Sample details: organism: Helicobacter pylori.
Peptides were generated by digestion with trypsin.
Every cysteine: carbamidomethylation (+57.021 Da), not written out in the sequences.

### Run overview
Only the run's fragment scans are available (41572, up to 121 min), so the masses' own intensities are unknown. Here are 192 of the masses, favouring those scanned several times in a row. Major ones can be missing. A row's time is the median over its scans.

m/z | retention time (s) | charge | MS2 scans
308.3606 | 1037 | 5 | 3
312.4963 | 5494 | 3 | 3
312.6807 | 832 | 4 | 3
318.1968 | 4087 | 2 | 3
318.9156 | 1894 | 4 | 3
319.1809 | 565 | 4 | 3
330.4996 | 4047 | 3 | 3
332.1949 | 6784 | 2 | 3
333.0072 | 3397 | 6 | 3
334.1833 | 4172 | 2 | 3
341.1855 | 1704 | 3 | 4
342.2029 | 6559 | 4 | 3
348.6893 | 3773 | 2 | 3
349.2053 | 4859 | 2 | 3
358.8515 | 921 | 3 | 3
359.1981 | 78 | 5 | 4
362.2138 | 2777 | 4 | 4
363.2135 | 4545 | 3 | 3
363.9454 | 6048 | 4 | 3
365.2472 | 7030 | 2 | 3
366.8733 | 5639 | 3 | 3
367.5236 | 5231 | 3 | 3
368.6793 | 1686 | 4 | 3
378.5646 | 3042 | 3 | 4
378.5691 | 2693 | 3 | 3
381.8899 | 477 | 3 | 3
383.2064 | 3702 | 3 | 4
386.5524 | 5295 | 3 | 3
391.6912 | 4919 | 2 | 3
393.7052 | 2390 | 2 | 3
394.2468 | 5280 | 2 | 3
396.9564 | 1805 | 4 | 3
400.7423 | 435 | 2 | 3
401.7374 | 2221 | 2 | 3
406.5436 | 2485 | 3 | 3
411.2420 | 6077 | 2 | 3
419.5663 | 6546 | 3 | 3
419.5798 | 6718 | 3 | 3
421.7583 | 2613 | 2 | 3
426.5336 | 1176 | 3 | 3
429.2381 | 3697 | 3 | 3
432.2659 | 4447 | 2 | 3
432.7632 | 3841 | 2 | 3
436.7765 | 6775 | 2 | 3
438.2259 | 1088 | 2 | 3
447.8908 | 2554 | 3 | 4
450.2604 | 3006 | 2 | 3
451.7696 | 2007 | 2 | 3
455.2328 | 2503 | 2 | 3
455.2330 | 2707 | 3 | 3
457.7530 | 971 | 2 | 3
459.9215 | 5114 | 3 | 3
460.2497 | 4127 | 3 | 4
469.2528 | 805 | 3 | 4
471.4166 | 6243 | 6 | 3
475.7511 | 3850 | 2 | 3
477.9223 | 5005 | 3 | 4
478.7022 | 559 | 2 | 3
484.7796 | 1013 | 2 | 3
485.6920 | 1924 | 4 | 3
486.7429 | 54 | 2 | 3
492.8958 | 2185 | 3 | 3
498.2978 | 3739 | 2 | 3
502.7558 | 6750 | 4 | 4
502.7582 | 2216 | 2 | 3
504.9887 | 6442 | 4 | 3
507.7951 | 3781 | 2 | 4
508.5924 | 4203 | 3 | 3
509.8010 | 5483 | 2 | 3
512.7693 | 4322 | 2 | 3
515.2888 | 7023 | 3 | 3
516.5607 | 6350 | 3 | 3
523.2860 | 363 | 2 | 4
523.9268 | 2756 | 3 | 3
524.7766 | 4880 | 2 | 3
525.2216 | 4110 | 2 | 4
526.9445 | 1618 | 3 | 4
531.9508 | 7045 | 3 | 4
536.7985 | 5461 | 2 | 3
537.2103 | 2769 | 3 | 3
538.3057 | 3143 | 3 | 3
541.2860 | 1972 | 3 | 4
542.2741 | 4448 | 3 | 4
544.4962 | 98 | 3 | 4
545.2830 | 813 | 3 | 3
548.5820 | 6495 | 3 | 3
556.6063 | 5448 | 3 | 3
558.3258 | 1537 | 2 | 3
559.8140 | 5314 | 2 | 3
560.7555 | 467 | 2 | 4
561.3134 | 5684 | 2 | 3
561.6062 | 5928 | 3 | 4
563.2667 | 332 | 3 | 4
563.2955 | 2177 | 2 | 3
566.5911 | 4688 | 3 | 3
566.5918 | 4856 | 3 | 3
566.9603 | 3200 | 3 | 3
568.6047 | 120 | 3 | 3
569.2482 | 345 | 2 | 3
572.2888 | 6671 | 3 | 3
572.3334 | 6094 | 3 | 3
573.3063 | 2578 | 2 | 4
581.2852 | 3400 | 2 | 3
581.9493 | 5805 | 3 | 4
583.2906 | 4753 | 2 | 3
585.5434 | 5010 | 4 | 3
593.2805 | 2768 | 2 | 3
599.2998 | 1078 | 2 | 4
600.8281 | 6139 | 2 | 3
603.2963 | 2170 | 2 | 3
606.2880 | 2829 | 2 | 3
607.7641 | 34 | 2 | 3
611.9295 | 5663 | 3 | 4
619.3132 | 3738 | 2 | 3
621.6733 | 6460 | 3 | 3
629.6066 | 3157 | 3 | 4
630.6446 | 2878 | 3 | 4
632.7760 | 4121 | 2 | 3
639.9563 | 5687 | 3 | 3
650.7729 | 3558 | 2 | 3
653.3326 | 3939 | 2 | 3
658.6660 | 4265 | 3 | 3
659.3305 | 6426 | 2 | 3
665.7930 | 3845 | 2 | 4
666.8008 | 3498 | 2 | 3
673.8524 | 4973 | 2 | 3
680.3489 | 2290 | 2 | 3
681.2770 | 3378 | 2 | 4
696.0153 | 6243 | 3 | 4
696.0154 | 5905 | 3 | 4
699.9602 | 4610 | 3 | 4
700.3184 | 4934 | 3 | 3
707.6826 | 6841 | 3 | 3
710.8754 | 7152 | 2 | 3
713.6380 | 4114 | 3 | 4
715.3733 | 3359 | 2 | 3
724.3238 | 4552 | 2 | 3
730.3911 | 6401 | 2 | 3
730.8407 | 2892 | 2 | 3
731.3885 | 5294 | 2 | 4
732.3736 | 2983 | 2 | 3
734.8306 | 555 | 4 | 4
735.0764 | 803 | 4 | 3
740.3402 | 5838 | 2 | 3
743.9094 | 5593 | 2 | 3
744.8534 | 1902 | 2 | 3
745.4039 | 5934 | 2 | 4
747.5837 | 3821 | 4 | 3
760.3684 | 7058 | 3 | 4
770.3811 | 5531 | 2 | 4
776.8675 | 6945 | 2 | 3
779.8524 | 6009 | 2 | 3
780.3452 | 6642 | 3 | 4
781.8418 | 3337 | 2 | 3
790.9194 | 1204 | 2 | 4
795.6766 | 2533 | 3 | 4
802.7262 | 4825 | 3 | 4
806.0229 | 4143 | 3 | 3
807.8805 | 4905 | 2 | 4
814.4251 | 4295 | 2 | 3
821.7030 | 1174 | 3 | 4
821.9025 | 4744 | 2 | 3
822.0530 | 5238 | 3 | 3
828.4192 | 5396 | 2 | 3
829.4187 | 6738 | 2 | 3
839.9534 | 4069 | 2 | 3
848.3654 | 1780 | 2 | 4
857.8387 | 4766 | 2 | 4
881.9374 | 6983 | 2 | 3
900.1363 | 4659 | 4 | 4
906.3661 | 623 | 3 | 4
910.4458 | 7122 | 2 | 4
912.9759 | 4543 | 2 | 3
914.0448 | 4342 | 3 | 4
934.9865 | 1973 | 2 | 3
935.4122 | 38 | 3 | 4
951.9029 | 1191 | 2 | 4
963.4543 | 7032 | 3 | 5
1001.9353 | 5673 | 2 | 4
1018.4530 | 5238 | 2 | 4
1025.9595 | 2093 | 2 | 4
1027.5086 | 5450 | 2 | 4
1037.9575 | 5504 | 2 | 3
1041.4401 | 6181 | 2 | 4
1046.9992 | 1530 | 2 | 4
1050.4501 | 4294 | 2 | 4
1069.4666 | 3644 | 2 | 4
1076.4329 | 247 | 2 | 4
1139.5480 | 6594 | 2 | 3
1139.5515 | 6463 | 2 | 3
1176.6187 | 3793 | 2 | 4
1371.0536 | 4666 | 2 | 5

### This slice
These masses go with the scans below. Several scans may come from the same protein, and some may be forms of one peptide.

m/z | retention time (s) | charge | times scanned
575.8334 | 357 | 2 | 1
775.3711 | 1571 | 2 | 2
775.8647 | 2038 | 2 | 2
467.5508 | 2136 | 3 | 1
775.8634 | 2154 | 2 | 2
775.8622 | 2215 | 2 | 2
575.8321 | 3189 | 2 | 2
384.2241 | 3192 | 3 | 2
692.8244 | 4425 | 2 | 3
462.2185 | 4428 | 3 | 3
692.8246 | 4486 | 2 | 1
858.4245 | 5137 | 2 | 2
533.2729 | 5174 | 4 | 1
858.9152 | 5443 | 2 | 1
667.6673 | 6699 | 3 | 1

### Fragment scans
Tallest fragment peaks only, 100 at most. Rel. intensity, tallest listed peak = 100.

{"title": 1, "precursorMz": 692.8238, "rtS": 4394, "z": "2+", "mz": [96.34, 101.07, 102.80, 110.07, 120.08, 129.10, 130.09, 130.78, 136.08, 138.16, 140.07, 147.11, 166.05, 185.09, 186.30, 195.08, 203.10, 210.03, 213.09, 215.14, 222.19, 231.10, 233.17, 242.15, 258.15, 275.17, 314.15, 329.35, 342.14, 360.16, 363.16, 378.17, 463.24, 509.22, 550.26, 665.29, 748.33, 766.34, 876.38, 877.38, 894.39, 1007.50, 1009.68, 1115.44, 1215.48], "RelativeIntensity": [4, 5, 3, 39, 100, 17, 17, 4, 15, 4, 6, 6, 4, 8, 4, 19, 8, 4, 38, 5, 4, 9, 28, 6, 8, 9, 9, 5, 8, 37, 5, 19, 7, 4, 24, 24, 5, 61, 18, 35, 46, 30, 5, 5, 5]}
Labelled peaks: y1 +K = 147.11, y2 +Q = 275.17, y4 +GM = 463.24, y5 +S = 550.26, y6 +D = 665.29, y7 +T = 766.34, y8 +Q = 894.39, y9 +L = 1007.50, b2 +ET = 231.10, b3 +F = 378.17, y1-H2O = 129.10, y1-NH3 = 130.09, y2-NH3 = 258.15, y7-H2O = 748.33, y8-H2O = 876.38, y8-NH3 = 877.38, b2-H2O = 213.09, b3-H2O = 360.16, a2 = 203.10, int(LQ) = 242.15, Imm-Q = 101.07, Imm-F = 120.08
Plausible peptides: {"ETFLQTDSGMQK": 0.99}
Source protein: SPOR domain-containing protein (F7218_00255, A0A7K1NY59)

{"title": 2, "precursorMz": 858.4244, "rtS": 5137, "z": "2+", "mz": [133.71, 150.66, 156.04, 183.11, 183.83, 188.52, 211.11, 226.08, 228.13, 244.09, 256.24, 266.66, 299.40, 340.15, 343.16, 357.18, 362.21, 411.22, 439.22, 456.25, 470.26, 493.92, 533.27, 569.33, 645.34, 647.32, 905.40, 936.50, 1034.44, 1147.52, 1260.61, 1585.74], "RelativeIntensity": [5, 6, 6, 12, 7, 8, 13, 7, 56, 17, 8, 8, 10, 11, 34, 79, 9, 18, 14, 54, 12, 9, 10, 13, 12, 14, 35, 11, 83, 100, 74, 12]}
Labelled peaks: y4 = 362.21, y6 +NG = 533.27, y7 +N = 647.32, y9 +EE = 905.40, y10 +E = 1034.44, y11 +L = 1147.52, y12 +I = 1260.61, b2 +LN = 228.13, b3 +E = 357.18, b4 +V = 456.25, b5 +I = 569.33, y15-NH3 = 1585.74, b2-NH3 = 211.11, b3-NH3 = 340.15, b4-NH3 = 439.22, int(NE-H2O) = 226.08, int(NE) = 244.09, int(NEV) = 343.16
Plausible peptides: {"LNEVILEEENNGGGTK": 0.99}
Source protein: SPOR domain-containing protein (F7218_00255, A0A7K1NY59)

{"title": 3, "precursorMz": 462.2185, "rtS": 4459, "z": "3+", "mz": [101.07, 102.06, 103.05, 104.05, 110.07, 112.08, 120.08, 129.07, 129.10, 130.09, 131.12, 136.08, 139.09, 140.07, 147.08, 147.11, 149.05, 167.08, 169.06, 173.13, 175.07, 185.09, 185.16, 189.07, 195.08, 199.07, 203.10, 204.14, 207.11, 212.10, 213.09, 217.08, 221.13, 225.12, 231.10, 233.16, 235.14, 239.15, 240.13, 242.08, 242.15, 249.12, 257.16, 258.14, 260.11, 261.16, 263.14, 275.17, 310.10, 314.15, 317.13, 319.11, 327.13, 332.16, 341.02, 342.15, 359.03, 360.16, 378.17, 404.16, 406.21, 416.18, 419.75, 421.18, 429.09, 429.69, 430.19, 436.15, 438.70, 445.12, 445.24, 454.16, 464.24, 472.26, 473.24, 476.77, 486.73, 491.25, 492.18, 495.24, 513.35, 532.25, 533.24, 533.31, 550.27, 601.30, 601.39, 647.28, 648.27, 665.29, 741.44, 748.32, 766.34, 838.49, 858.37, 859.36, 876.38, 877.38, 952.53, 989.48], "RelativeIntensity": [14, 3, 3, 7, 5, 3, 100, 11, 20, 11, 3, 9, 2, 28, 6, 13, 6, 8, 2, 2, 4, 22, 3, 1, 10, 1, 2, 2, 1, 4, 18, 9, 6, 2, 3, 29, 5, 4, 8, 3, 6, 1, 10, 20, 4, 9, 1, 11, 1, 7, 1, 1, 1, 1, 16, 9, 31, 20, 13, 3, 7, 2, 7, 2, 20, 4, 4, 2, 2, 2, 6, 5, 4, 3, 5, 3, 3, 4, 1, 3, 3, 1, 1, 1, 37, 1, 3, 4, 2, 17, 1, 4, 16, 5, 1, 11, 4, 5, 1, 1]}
Same neutral mass as scan 1, at another charge. The peaks in common include that scan's b2, b3, y1, y2, y5, y6 and y7.
Labelled peaks: y1 +K = 147.11, y2 +Q = 275.17, y3 +M = 406.21, y5 +SG = 550.27, y6 +D = 665.29, y7 +T = 766.34, b2 +ET = 231.10, b3 +F = 378.17, b4 +L = 491.25, y1-H2O = 129.10, y1-NH3 = 130.09, y2-H2O = 257.16, y2-NH3 = 258.14, y5-H2O = 532.25, y5-NH3 = 533.24, y6-H2O = 647.28, y7-H2O = 748.32, y8-H2O = 876.38, y8-NH3 = 877.38, y8-H2O²⁺ = 438.70, y9-H2O = 989.48, y9-H2O²⁺ = 495.24, b2-H2O = 213.09, b3-H2O = 360.16, b4-H2O = 473.24, b5-H2O = 601.30, a1 = 102.06, a2 = 203.10, int(GM) = 189.07, int(TD-H2O) = 199.07, int(TD) = 217.08, int(TF-CO) = 221.13, int(FL-CO) = 233.16, int(LQ) = 242.15, int(TF) = 249.12, int(MQ) = 260.11, int(FL) = 261.16, int(GMQ) = 317.13, int(SGMQ) = 404.16, Imm-Q = 101.07, Imm-M = 104.05, Imm-F = 120.08
Plausible peptides: {"ETFLQTDSGMQK": 0.99}
Source protein: SPOR domain-containing protein (F7218_00255, A0A7K1NY59)

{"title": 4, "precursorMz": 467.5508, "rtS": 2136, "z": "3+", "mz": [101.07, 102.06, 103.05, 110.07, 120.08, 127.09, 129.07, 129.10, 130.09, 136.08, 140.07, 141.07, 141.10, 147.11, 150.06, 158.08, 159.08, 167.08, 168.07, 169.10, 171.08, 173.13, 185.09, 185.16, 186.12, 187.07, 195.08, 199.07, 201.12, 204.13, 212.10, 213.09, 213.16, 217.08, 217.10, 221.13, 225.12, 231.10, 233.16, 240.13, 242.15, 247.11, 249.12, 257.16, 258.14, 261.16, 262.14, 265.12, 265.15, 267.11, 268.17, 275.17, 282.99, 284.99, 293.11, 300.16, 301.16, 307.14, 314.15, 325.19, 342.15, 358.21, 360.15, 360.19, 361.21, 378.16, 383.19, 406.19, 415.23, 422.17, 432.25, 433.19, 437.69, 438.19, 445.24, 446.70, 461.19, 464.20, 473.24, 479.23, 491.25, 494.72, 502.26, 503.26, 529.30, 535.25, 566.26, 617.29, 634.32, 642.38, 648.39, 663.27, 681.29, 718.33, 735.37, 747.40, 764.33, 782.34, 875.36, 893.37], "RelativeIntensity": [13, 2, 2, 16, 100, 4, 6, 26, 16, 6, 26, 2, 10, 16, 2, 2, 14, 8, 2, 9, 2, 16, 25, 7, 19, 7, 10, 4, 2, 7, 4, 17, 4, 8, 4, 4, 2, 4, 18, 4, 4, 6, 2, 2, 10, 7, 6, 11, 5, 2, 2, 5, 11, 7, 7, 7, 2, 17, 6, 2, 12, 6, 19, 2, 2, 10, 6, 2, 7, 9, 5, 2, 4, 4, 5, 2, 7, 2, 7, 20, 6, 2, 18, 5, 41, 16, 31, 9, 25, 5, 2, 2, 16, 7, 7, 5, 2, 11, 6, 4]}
Relative to scan 3, the neutral mass is about 16.00 Da heavier. Recurring here: scan 3's b2, b3, b4, y1 and y2. Moved by the same mass: that scan's y5 to 566.26, y6 to 681.29, y7 to 782.34.
Labelled peaks: y1 +K = 147.11, y2 +Q = 275.17, y4 +GM(+15.99) = 479.23, y5 +S = 566.26, y6 +D = 681.29, y7 +T = 782.34, b2 +ET = 231.10, b3 +F = 378.16, b4 +L = 491.25, y1-H2O = 129.10, y1-NH3 = 130.09, y2-H2O = 257.16, y2-NH3 = 258.14, y3-CH4SO = 358.21, y4-CH4SO = 415.23, y5-CH4SO = 502.26, y6-CH4SO = 617.29, y6-H2O = 663.27, y7-CH4SO = 718.33, y7-H2O = 764.33, y8-NH3 = 893.37, y8-H2O²⁺ = 446.70, b2-H2O = 213.09, b3-H2O = 360.15, b4-H2O = 473.24, a1 = 102.06, Imm-Q = 101.07, Imm-F = 120.08
Plausible peptides: {"ETFLQTDSGM(+15.99)QK": 0.99}
Source protein: SPOR domain-containing protein (F7218_00255, A0A7K1NY59)
Probable co-eluting peptide: EYIPAVDK (2+), giving y2 = 262.14, b2 = 293.11, y3 = 361.21, b3 = 406.19, y4 = 432.25, y5 = 529.30, y6 = 642.38

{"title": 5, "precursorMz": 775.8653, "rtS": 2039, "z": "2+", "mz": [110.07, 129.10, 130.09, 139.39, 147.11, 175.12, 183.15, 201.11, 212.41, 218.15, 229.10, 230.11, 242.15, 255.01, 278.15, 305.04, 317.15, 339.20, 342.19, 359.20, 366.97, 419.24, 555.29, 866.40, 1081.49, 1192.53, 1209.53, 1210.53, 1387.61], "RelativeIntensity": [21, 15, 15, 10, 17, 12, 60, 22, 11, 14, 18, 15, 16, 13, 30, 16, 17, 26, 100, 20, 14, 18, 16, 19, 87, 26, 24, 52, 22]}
Labelled peaks: y1 +K = 147.11, y2 +M = 278.15, y7 = 866.40, y9 +TN = 1081.49, b2 +MP = 229.10, b3 +I = 342.19, y1-H2O = 129.10, y1-NH3 = 130.09, y10-NH3 = 1192.53, a2 = 201.11, int(QT) = 230.11, int(IQ) = 242.15, int(PIQ) = 339.20
Plausible peptides: {"MPIQTNQ(+0.98)TQTEMK": 0.45, "MPIQTNQTQ(+0.98)TEMK": 0.30, "MPIQTN(+0.98)QTQTEMK": 0.20}
Source protein: SPOR domain-containing protein (F7218_00255, A0A7K1NY59)

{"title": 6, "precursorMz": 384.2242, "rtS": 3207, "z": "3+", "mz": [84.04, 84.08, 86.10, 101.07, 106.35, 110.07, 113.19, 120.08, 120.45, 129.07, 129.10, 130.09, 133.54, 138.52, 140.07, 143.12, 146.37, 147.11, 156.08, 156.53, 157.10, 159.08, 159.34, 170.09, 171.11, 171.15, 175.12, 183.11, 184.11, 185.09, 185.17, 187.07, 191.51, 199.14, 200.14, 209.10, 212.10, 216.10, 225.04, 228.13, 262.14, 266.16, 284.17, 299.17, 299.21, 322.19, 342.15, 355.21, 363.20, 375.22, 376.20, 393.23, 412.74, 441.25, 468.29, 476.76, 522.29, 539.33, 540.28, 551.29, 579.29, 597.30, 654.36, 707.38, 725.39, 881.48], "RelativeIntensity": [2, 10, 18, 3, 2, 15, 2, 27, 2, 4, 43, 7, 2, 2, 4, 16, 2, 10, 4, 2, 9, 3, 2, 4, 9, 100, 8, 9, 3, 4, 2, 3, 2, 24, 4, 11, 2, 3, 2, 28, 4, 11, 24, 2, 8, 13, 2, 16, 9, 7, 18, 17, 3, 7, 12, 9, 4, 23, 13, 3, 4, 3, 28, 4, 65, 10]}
Labelled peaks: y1 +K = 147.11, y2 +H = 284.17, y3 +A = 355.21, y8²⁺ = 476.76, b2 +VV = 199.14, y1-H2O = 129.10, y1-NH3 = 130.09, y2-H2O = 266.16, b5-NH3 = 522.29, a2 = 171.15, Imm-E-H2O = 84.04, Imm-K-NH3 = 84.08, Imm-H = 110.07
Plausible peptides: {"VVPKDKEAHK": 0.90}
Source protein: a variant or close relative of SPOR domain-containing protein (F7218_00255, A0A7K1NY59)

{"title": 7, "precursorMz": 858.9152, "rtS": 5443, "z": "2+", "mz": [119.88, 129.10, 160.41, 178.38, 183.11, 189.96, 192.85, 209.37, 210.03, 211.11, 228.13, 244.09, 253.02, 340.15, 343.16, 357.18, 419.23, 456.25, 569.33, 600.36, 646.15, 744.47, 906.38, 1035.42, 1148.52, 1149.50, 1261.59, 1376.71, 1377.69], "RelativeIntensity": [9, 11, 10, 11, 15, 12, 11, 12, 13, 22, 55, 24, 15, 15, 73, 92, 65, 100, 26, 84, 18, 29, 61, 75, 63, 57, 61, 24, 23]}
Compared with scan 2, the neutral mass is about 0.98 Da heavier. Shared peaks include that scan's b2, b3, b4 and b5. Shifted by that mass: that scan's y9 to 906.38, y10 to 1035.42, y12 to 1261.59.
Labelled peaks: y5 = 419.23, y9 = 906.38, y10 +E = 1035.42, y12 +IL = 1261.59, b2 +LN = 228.13, b3 +E = 357.18, b4 +V = 456.25, b5 +I = 569.33, y1-H2O = 129.10, b2-NH3 = 211.11, b3-NH3 = 340.15, int(NE) = 244.09, int(NEV) = 343.16
Plausible peptides: {"LNEVILEEENN(+0.98)GGGTK": 0.85}
Source protein: SPOR domain-containing protein (F7218_00255, A0A7K1NY59)

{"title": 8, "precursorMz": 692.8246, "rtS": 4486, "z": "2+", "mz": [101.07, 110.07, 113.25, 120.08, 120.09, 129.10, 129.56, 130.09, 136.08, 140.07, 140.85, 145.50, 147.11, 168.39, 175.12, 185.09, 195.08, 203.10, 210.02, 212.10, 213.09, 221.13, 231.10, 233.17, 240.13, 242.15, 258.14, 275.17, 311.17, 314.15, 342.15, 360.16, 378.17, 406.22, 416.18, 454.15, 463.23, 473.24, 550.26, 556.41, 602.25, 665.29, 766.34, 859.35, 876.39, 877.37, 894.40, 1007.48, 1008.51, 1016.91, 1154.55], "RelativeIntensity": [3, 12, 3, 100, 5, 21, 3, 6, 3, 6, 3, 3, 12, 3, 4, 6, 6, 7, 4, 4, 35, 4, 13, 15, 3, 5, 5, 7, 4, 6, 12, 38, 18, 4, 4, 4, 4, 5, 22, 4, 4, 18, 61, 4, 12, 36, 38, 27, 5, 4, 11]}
Same neutral mass as scan 3, at another charge and at about the same time. The peaks in common include scan 3's b2, b3, y1, y2, y3, y5, y6 and y7.
Labelled peaks: y1 +K = 147.11, y2 +Q = 275.17, y3 +M = 406.22, y4 +G = 463.23, y5 +S = 550.26, y6 +D = 665.29, y7 +T = 766.34, y8 +Q = 894.40, y9 +L = 1007.48, y10 +F = 1154.55, b2 +ET = 231.10, b3 +F = 378.17, y1-H2O = 129.10, y1-NH3 = 130.09, y2-NH3 = 258.14, y8-H2O = 876.39, y8-NH3 = 877.37, b2-H2O = 213.09, b3-H2O = 360.16, b4-H2O = 473.24, a2 = 203.10, int(LQ) = 242.15, Imm-Q = 101.07, Imm-F = 120.08
Plausible peptides: {"ETFLQTDSGMQK": 0.99}
Source protein: SPOR domain-containing protein (F7218_00255, A0A7K1NY59)

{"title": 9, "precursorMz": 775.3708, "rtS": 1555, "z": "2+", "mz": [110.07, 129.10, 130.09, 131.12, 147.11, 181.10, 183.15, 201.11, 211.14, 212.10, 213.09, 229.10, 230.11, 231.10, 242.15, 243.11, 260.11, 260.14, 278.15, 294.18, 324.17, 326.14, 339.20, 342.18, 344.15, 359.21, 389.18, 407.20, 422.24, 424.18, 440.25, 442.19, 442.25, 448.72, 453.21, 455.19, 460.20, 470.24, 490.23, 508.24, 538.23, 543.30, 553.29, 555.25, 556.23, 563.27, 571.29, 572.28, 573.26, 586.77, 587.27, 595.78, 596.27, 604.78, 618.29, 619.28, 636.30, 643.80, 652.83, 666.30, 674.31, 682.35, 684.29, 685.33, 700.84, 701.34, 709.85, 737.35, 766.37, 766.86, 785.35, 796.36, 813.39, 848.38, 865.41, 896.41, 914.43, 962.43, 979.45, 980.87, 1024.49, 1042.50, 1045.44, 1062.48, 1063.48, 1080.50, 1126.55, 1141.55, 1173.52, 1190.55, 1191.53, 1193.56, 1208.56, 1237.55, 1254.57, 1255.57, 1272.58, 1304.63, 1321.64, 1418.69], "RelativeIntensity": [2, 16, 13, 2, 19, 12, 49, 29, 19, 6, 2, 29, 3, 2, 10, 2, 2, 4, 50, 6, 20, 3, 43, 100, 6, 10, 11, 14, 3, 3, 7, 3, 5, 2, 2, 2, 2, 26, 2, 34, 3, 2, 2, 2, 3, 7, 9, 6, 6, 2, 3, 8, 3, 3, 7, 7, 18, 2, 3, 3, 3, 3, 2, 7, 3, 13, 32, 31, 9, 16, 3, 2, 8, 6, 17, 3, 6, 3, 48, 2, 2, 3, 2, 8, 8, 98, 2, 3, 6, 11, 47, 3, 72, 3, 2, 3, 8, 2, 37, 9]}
Labelled peaks: y1 +K = 147.11, y2 +M = 278.15, y3 +E = 407.20, y4 +T = 508.24, y5 +Q = 636.30, y6 +T = 737.35, y7 +Q = 865.41, y8 +N = 979.45, y8²⁺ = 490.23, y9 +T = 1080.50, y10 +Q = 1208.56, y10²⁺ = 604.78, y11 +I = 1321.64, y12 +P = 1418.69, y12²⁺ = 709.85, b2 +MP = 229.10, b3 +I = 342.18, b4 +Q = 470.24, b5 +T = 571.29, b6 +N = 685.33, b7 +Q = 813.39, b8 +T = 914.43, b9 +Q = 1042.50, b11 +TE = 1272.58, y1-H2O = 129.10, y1-NH3 = 130.09, y2-H2O = 260.14, y3-H2O = 389.18, y5-H2O = 618.29, y5-NH3 = 619.28, y7-NH3 = 848.38, y8-NH3 = 962.43, y9-H2O = 1062.48, y9-NH3 = 1063.48, y10-H2O = 1190.55, y10-NH3 = 1191.53, y10-H2O²⁺ = 595.78, y10-NH3²⁺ = 596.27, y12-H2O²⁺ = 700.84, y12-NH3²⁺ = 701.34, b3-H2O = 324.17, b4-NH3 = 453.21, b7-NH3 = 796.36, b9-H2O = 1024.49, b11-H2O = 1254.57, b11-NH3 = 1255.57, a2 = 201.11, a4 = 442.25, a5 = 543.30, prec-H2O²⁺ = 766.37, prec-NH3²⁺ = 766.86, int(PI-CO) = 183.15, int(PI) = 211.14, int(QT-H2O) = 212.10, int(TE-H2O) = 213.09, int(QT) = 230.11, int(TE) = 231.10, int(IQ) = 242.15, int(NQ) = 243.11, int(QTN-H2O) = 326.14, int(PIQ) = 339.20, int(QTN) = 344.15, int(PIQT) = 440.25, int(TQTE) = 460.20, int(PIQTNQ) = 682.35
Plausible peptides: {"MPIQTNQTQTEMK": 0.99}
Source protein: SPOR domain-containing protein (F7218_00255, A0A7K1NY59)

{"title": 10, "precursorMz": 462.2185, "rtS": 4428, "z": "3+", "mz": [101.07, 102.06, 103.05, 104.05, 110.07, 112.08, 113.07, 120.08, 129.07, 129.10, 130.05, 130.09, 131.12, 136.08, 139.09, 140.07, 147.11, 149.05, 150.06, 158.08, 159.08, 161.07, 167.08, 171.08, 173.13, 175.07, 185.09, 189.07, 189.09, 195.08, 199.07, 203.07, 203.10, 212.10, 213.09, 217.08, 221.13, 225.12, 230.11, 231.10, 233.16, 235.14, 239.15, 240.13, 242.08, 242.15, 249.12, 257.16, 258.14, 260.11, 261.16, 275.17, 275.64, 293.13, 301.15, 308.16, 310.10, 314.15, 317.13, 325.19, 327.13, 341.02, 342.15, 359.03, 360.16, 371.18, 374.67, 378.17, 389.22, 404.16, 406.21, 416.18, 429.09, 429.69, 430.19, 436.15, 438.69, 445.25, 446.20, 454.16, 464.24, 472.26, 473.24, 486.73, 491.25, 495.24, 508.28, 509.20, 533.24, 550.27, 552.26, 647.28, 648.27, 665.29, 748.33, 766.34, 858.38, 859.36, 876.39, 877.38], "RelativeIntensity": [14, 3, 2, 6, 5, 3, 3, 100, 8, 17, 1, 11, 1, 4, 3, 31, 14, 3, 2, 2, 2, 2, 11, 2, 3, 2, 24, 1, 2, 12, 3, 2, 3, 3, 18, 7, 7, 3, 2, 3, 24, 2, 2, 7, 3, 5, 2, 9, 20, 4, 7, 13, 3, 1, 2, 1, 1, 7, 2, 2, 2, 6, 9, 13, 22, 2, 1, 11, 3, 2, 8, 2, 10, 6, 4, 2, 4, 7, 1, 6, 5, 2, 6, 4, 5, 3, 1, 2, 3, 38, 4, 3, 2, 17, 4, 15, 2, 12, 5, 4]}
Same precursor as scan 3. Recurring here: scan 3's b3, b4, y1, y2, y3, y5, y6 and y7.
Labelled peaks: y1 +K = 147.11, y2 +Q = 275.17, y3 +M = 406.21, y5 +SG = 550.27, y5²⁺ = 275.64, y6 +D = 665.29, y7 +T = 766.34, b2 +ET = 231.10, b3 +F = 378.17, b4 +L = 491.25, y1-H2O = 129.10, y1-NH3 = 130.09, y2-H2O = 257.16, y2-NH3 = 258.14, y4-NH3 = 446.20, y5-NH3 = 533.24, y6-H2O = 647.28, y6-NH3 = 648.27, y7-H2O = 748.33, y7-H2O²⁺ = 374.67, y8-H2O = 876.39, y8-NH3 = 877.38, y8-H2O²⁺ = 438.69, y9-H2O²⁺ = 495.24, b2-H2O = 213.09, b3-H2O = 360.16, b4-H2O = 473.24, a1 = 102.06, a2 = 203.10, int(GM-CO) = 161.07, int(DS-CO) = 175.07, int(GM) = 189.07, int(TD-CO) = 189.09, int(TD-H2O) = 199.07, int(DS) = 203.07, int(QT-H2O) = 212.10, int(TD) = 217.08, int(TF-CO) = 221.13, int(QT) = 230.11, int(FL-CO) = 233.16, int(LQ) = 242.15, int(TF) = 249.12, int(MQ) = 260.11, int(FL) = 261.16, int(GMQ) = 317.13, int(FLQ) = 389.22, int(SGMQ) = 404.16, Imm-Q = 101.07, Imm-M = 104.05, Imm-F = 120.08
Plausible peptides: {"ETFLQTDSGMQK": 0.99}
Source protein: SPOR domain-containing protein (F7218_00255, A0A7K1NY59)

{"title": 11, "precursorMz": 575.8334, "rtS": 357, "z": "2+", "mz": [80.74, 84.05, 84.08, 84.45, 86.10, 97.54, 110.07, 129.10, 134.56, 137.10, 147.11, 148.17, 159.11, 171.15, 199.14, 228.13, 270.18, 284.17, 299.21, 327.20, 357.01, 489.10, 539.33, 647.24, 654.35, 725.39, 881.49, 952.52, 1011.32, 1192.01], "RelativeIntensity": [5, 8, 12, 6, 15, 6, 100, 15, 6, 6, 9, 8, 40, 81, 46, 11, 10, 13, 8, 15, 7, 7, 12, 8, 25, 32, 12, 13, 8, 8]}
The same neutral mass as scan 6, in a different charge state, but 48 min earlier. Shared peaks include scan 6's b2, y1 and y2.
Labelled peaks: y1 +K = 147.11, y2 +H = 284.17, y8 = 952.52, b2 +VV = 199.14, y1-H2O = 129.10, a2 = 171.15, Imm-E-H2O = 84.05, Imm-K-NH3 = 84.08, Imm-H = 110.07
Plausible peptides: {"VVPKDKEAHK": 0.90}
Source protein: a variant or close relative of SPOR domain-containing protein (F7218_00255, A0A7K1NY59)

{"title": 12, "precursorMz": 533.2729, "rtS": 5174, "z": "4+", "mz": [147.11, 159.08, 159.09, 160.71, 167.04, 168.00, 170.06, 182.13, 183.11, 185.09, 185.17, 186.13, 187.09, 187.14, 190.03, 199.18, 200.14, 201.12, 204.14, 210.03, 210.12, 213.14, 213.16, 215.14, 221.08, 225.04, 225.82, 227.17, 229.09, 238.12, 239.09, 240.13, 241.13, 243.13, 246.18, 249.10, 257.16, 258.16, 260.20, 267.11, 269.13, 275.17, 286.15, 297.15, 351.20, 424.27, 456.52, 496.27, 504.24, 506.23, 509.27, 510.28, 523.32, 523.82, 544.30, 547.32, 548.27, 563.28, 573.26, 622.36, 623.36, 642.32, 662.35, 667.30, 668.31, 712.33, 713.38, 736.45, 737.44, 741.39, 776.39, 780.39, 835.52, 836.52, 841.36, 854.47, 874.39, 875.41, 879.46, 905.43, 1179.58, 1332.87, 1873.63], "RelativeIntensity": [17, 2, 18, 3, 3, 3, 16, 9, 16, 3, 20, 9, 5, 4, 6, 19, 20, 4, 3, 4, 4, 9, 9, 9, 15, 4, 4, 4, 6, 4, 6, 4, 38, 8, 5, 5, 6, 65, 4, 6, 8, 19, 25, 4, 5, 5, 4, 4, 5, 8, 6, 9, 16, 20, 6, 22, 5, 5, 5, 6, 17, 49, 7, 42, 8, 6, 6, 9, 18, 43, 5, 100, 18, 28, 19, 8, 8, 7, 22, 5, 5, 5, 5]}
Labelled peaks: y1 +K = 147.11, y6 = 547.32, y6³⁺ = 183.11, y7 +N(+0.98) = 662.35, y8 +N = 776.39, y9 +E = 905.43, b2 +ER = 286.15, b5 +LNE = 642.32, b6 +V = 741.39, b7 +I = 854.47, y11-H2O²⁺ = 573.26, b2-NH3 = 269.13
Plausible peptides: {"ERLNEVILEEENN(+0.98)GGGTKK": 0.98}
Source protein: SPOR domain-containing protein (F7218_00255, A0A7K1NY59)

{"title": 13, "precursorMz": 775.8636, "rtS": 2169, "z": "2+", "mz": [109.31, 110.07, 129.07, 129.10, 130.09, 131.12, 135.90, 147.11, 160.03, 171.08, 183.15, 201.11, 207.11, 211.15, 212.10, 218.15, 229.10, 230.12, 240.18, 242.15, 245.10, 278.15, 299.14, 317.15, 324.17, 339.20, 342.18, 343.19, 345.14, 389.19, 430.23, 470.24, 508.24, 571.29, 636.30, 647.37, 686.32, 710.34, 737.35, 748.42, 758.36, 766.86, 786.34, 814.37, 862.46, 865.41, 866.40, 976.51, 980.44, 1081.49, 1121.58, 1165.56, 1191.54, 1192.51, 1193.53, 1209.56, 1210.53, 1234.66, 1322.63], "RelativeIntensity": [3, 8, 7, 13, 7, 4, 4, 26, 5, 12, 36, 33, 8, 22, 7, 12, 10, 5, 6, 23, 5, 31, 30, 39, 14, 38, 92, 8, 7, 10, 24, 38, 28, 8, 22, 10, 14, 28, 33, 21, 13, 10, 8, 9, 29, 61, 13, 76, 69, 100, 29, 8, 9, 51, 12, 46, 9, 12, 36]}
Compared with scan 9, this peptide measures about 0.99 Da heavier. The peaks in common include that scan's b4, b5, y1, y2, y4, y5, y6 and y7. Moved by the same mass: scan 9's b6 to 686.32, b7 to 814.37, y8 to 980.44, y9 to 1081.49, y10 to 1209.56.
Labelled peaks: y1 +K = 147.11, y2 +M = 278.15, y4 +TE = 508.24, y5 +Q = 636.30, y6 +T = 737.35, y7 +Q = 865.41, y8 +N(+0.98) = 980.44, y9 +T = 1081.49, y10 +Q = 1209.56, y11 +I = 1322.63, y12²⁺ +P = 710.34, b2 +MP = 229.10, b3 +I = 342.18, b4 +Q = 470.24, b5 +T = 571.29, b6 +N(+0.98) = 686.32, b7 +Q = 814.37, y1-H2O = 129.10, y1-NH3 = 130.09, y3-H2O = 389.19, y10-H2O = 1191.54, y10-NH3 = 1192.51, b3-H2O = 324.17, a2 = 201.11, prec-H2O²⁺ = 766.86, int(PI-CO) = 183.15, int(PI) = 211.15, int(QT-H2O) = 212.10, int(QT) = 230.12, int(IQ) = 242.15, int(PIQ) = 339.20, int(QTN(+0.98)) = 345.14
Plausible peptides: {"MPIQTN(+0.98)QTQTEMK": 0.90, "MPIQTNQ(+0.98)TQTEMK": 0.10}
Source protein: SPOR domain-containing protein (F7218_00255, A0A7K1NY59)

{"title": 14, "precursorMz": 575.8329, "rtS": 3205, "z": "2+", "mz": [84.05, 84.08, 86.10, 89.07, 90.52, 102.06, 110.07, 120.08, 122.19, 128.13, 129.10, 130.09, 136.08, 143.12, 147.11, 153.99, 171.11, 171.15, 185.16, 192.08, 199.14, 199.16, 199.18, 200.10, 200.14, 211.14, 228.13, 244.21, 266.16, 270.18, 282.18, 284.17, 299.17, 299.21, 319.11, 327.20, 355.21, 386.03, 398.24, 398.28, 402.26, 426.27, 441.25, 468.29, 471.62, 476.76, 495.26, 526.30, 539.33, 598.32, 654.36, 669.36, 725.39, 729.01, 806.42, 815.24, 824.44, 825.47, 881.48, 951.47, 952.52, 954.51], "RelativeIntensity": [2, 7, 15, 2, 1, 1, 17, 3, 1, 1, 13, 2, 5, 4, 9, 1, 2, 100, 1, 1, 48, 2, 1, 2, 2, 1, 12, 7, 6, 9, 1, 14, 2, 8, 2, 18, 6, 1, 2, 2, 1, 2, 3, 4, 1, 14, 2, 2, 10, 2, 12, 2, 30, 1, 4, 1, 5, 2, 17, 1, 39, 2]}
The same neutral mass as scan 6, in a different charge state and at about the same time. Recurring here: that scan's b2, y1, y2, y3 and y8²⁺.
Labelled peaks: y1 +K = 147.11, y2 +H = 284.17, y3 +A = 355.21, y8 = 952.52, y8²⁺ = 476.76, y9²⁺ +V = 526.30, b2 +VV = 199.14, y1-H2O = 129.10, y1-NH3 = 130.09, y2-H2O = 266.16, a2 = 171.15, int(PKDKE) = 598.32, int(PKDKEA) = 669.36, Imm-E-H2O = 84.05, Imm-K-NH3 = 84.08, Imm-E = 102.06, Imm-H = 110.07
Plausible peptides: {"VVPKDKEAHK": 0.98}
Source protein: a variant or close relative of SPOR domain-containing protein (F7218_00255, A0A7K1NY59)

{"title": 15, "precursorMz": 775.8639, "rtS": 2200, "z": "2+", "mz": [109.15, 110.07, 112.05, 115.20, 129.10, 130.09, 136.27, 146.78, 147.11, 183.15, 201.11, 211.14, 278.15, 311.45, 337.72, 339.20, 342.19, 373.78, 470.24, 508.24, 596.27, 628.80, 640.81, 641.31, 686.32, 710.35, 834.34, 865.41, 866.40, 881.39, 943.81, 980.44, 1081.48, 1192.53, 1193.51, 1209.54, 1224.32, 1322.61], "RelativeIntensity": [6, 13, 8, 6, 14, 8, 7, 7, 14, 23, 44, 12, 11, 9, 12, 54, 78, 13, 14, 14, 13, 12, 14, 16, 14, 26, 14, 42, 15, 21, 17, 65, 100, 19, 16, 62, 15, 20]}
The same precursor as scan 13. Shared peaks include that scan's y2, y4, y7, y8, y9, y10, y11 and y12²⁺.
Labelled peaks: y1 +K = 147.11, y2 +M = 278.15, y4 +TE = 508.24, y7 +QTQ = 865.41, y8 +N(+0.98) = 980.44, y9 +T = 1081.48, y10 +Q = 1209.54, y11 +I = 1322.61, y12²⁺ +P = 710.35, b3 +MPI = 342.19, b4 +Q = 470.24, b6 +TN(+0.98) = 686.32, y1-H2O = 129.10, y1-NH3 = 130.09, y10-NH3 = 1192.53, y10-H2O²⁺ = 596.27, a2 = 201.11, int(PI-CO) = 183.15, int(PI) = 211.14, int(PIQ) = 339.20
Plausible peptides: {"MPIQTN(+0.98)QTQTEMK": 0.90, "MPIQTNQ(+0.98)TQTEMK": 0.05}
Source protein: SPOR domain-containing protein (F7218_00255, A0A7K1NY59)

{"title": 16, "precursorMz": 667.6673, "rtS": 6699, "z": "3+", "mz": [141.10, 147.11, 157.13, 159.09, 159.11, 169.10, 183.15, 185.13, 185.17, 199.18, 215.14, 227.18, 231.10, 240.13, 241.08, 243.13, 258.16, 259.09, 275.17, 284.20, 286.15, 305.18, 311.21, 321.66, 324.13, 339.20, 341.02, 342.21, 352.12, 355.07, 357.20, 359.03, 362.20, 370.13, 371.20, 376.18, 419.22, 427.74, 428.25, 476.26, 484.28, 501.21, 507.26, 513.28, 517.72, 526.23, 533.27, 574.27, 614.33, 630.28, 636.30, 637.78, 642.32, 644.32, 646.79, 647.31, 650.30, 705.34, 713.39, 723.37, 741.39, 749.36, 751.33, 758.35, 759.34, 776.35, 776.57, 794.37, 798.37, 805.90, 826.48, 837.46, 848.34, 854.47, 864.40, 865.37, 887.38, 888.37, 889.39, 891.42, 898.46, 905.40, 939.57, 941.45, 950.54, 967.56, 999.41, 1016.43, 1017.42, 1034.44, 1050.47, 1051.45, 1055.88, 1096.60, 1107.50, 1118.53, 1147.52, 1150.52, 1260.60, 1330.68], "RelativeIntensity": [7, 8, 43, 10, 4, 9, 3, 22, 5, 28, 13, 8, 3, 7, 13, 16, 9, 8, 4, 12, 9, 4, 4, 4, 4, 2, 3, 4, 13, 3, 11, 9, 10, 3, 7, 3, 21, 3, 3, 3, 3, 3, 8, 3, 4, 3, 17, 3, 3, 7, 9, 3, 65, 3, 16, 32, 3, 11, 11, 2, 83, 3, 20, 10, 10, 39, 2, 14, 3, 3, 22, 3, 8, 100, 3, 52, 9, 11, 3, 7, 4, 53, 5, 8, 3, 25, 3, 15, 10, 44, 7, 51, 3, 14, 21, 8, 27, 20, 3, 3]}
Against scan 2, this peptide measures about 285.15 Da heavier. The peaks in common include that scan's y4, y6, y7, y9, y10, y11 and y12. Shifted by that mass: scan 2's b2 to 513.28 (b4 here), b3 to 642.32 (b5 here), b4 to 741.39 (b6 here), b5 to 854.47 (b7 here).
Labelled peaks: y1 +K = 147.11, y3 +GT = 305.18, y4 +G = 362.20, y5 +G = 419.22, y6 +N = 533.27, y7 +N = 647.31, y8 +E = 776.35, y9 +E = 905.40, y10 +E = 1034.44, y10²⁺ = 517.72, y11 +L = 1147.52, y11²⁺ = 574.27, y12 +I = 1260.60, b2 +ER = 286.15, b4 +LN = 513.28, b5 +E = 642.32, b5²⁺ = 321.66, b6 +V = 741.39, b6²⁺ = 371.20, b7 +I = 854.47, b7²⁺ = 427.74, b8 +L = 967.56, b8²⁺ = 484.28, b9 +E = 1096.60, y7-NH3 = 630.28, y8-H2O = 758.35, y9-H2O = 887.38, y9-NH3 = 888.37, y10-H2O = 1016.43, y10-NH3 = 1017.42, b8-NH3 = 950.54, a2 = 258.16, a5 = 614.33, a6 = 713.39, a7 = 826.48, a8 = 939.57, int(IL-CO) = 199.18, int(LE-CO) = 215.14, int(IL) = 227.18, int(EE-CO) = 231.10, int(EE-H2O) = 241.08, int(LE) = 243.13, int(EE) = 259.09, int(EVI) = 342.21
Plausible peptides: {"ERLNEVILEEENNGGGTK": 0.99}
Source protein: SPOR domain-containing protein (F7218_00255, A0A7K1NY59)

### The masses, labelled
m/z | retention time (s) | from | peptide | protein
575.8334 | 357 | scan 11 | VVPKDKEAHK | a variant or close relative of SPOR domain-containing protein (A0A7K1NY59)
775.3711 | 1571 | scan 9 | MPIQTNQTQTEMK | SPOR domain-containing protein (A0A7K1NY59)
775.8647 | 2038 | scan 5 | MPIQTNQ(+0.98)TQTEMK (site uncertain) | SPOR domain-containing protein (A0A7K1NY59)
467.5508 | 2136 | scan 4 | ETFLQTDSGM(+15.99)QK | SPOR domain-containing protein (A0A7K1NY59)
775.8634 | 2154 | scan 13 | MPIQTN(+0.98)QTQTEMK (site uncertain) | SPOR domain-containing protein (A0A7K1NY59)
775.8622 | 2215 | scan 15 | MPIQTN(+0.98)QTQTEMK (site uncertain) | SPOR domain-containing protein (A0A7K1NY59)
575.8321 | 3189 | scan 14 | VVPKDKEAHK | a variant or close relative of SPOR domain-containing protein (A0A7K1NY59)
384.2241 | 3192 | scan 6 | VVPKDKEAHK | a variant or close relative of SPOR domain-containing protein (A0A7K1NY59)
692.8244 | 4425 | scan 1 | ETFLQTDSGMQK | SPOR domain-containing protein (A0A7K1NY59)
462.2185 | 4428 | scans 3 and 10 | ETFLQTDSGMQK | SPOR domain-containing protein (A0A7K1NY59)
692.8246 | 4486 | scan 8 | ETFLQTDSGMQK | SPOR domain-containing protein (A0A7K1NY59)
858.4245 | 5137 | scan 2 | LNEVILEEENNGGGTK | SPOR domain-containing protein (A0A7K1NY59)
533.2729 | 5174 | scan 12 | ERLNEVILEEENN(+0.98)GGGTKK | SPOR domain-containing protein (A0A7K1NY59)
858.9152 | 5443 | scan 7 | LNEVILEEENN(+0.98)GGGTK | SPOR domain-containing protein (A0A7K1NY59)
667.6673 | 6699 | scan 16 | ERLNEVILEEENNGGGTK | SPOR domain-containing protein (A0A7K1NY59)

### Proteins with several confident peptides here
- Scans 1, 2, 3, 4, 5, 6, 7, 8, 9, 10, 11, 12, 13, 14, 15 and 16: 6 peptides of SPOR domain-containing protein (F7218_00255, A0A7K1NY59) or of its close relatives.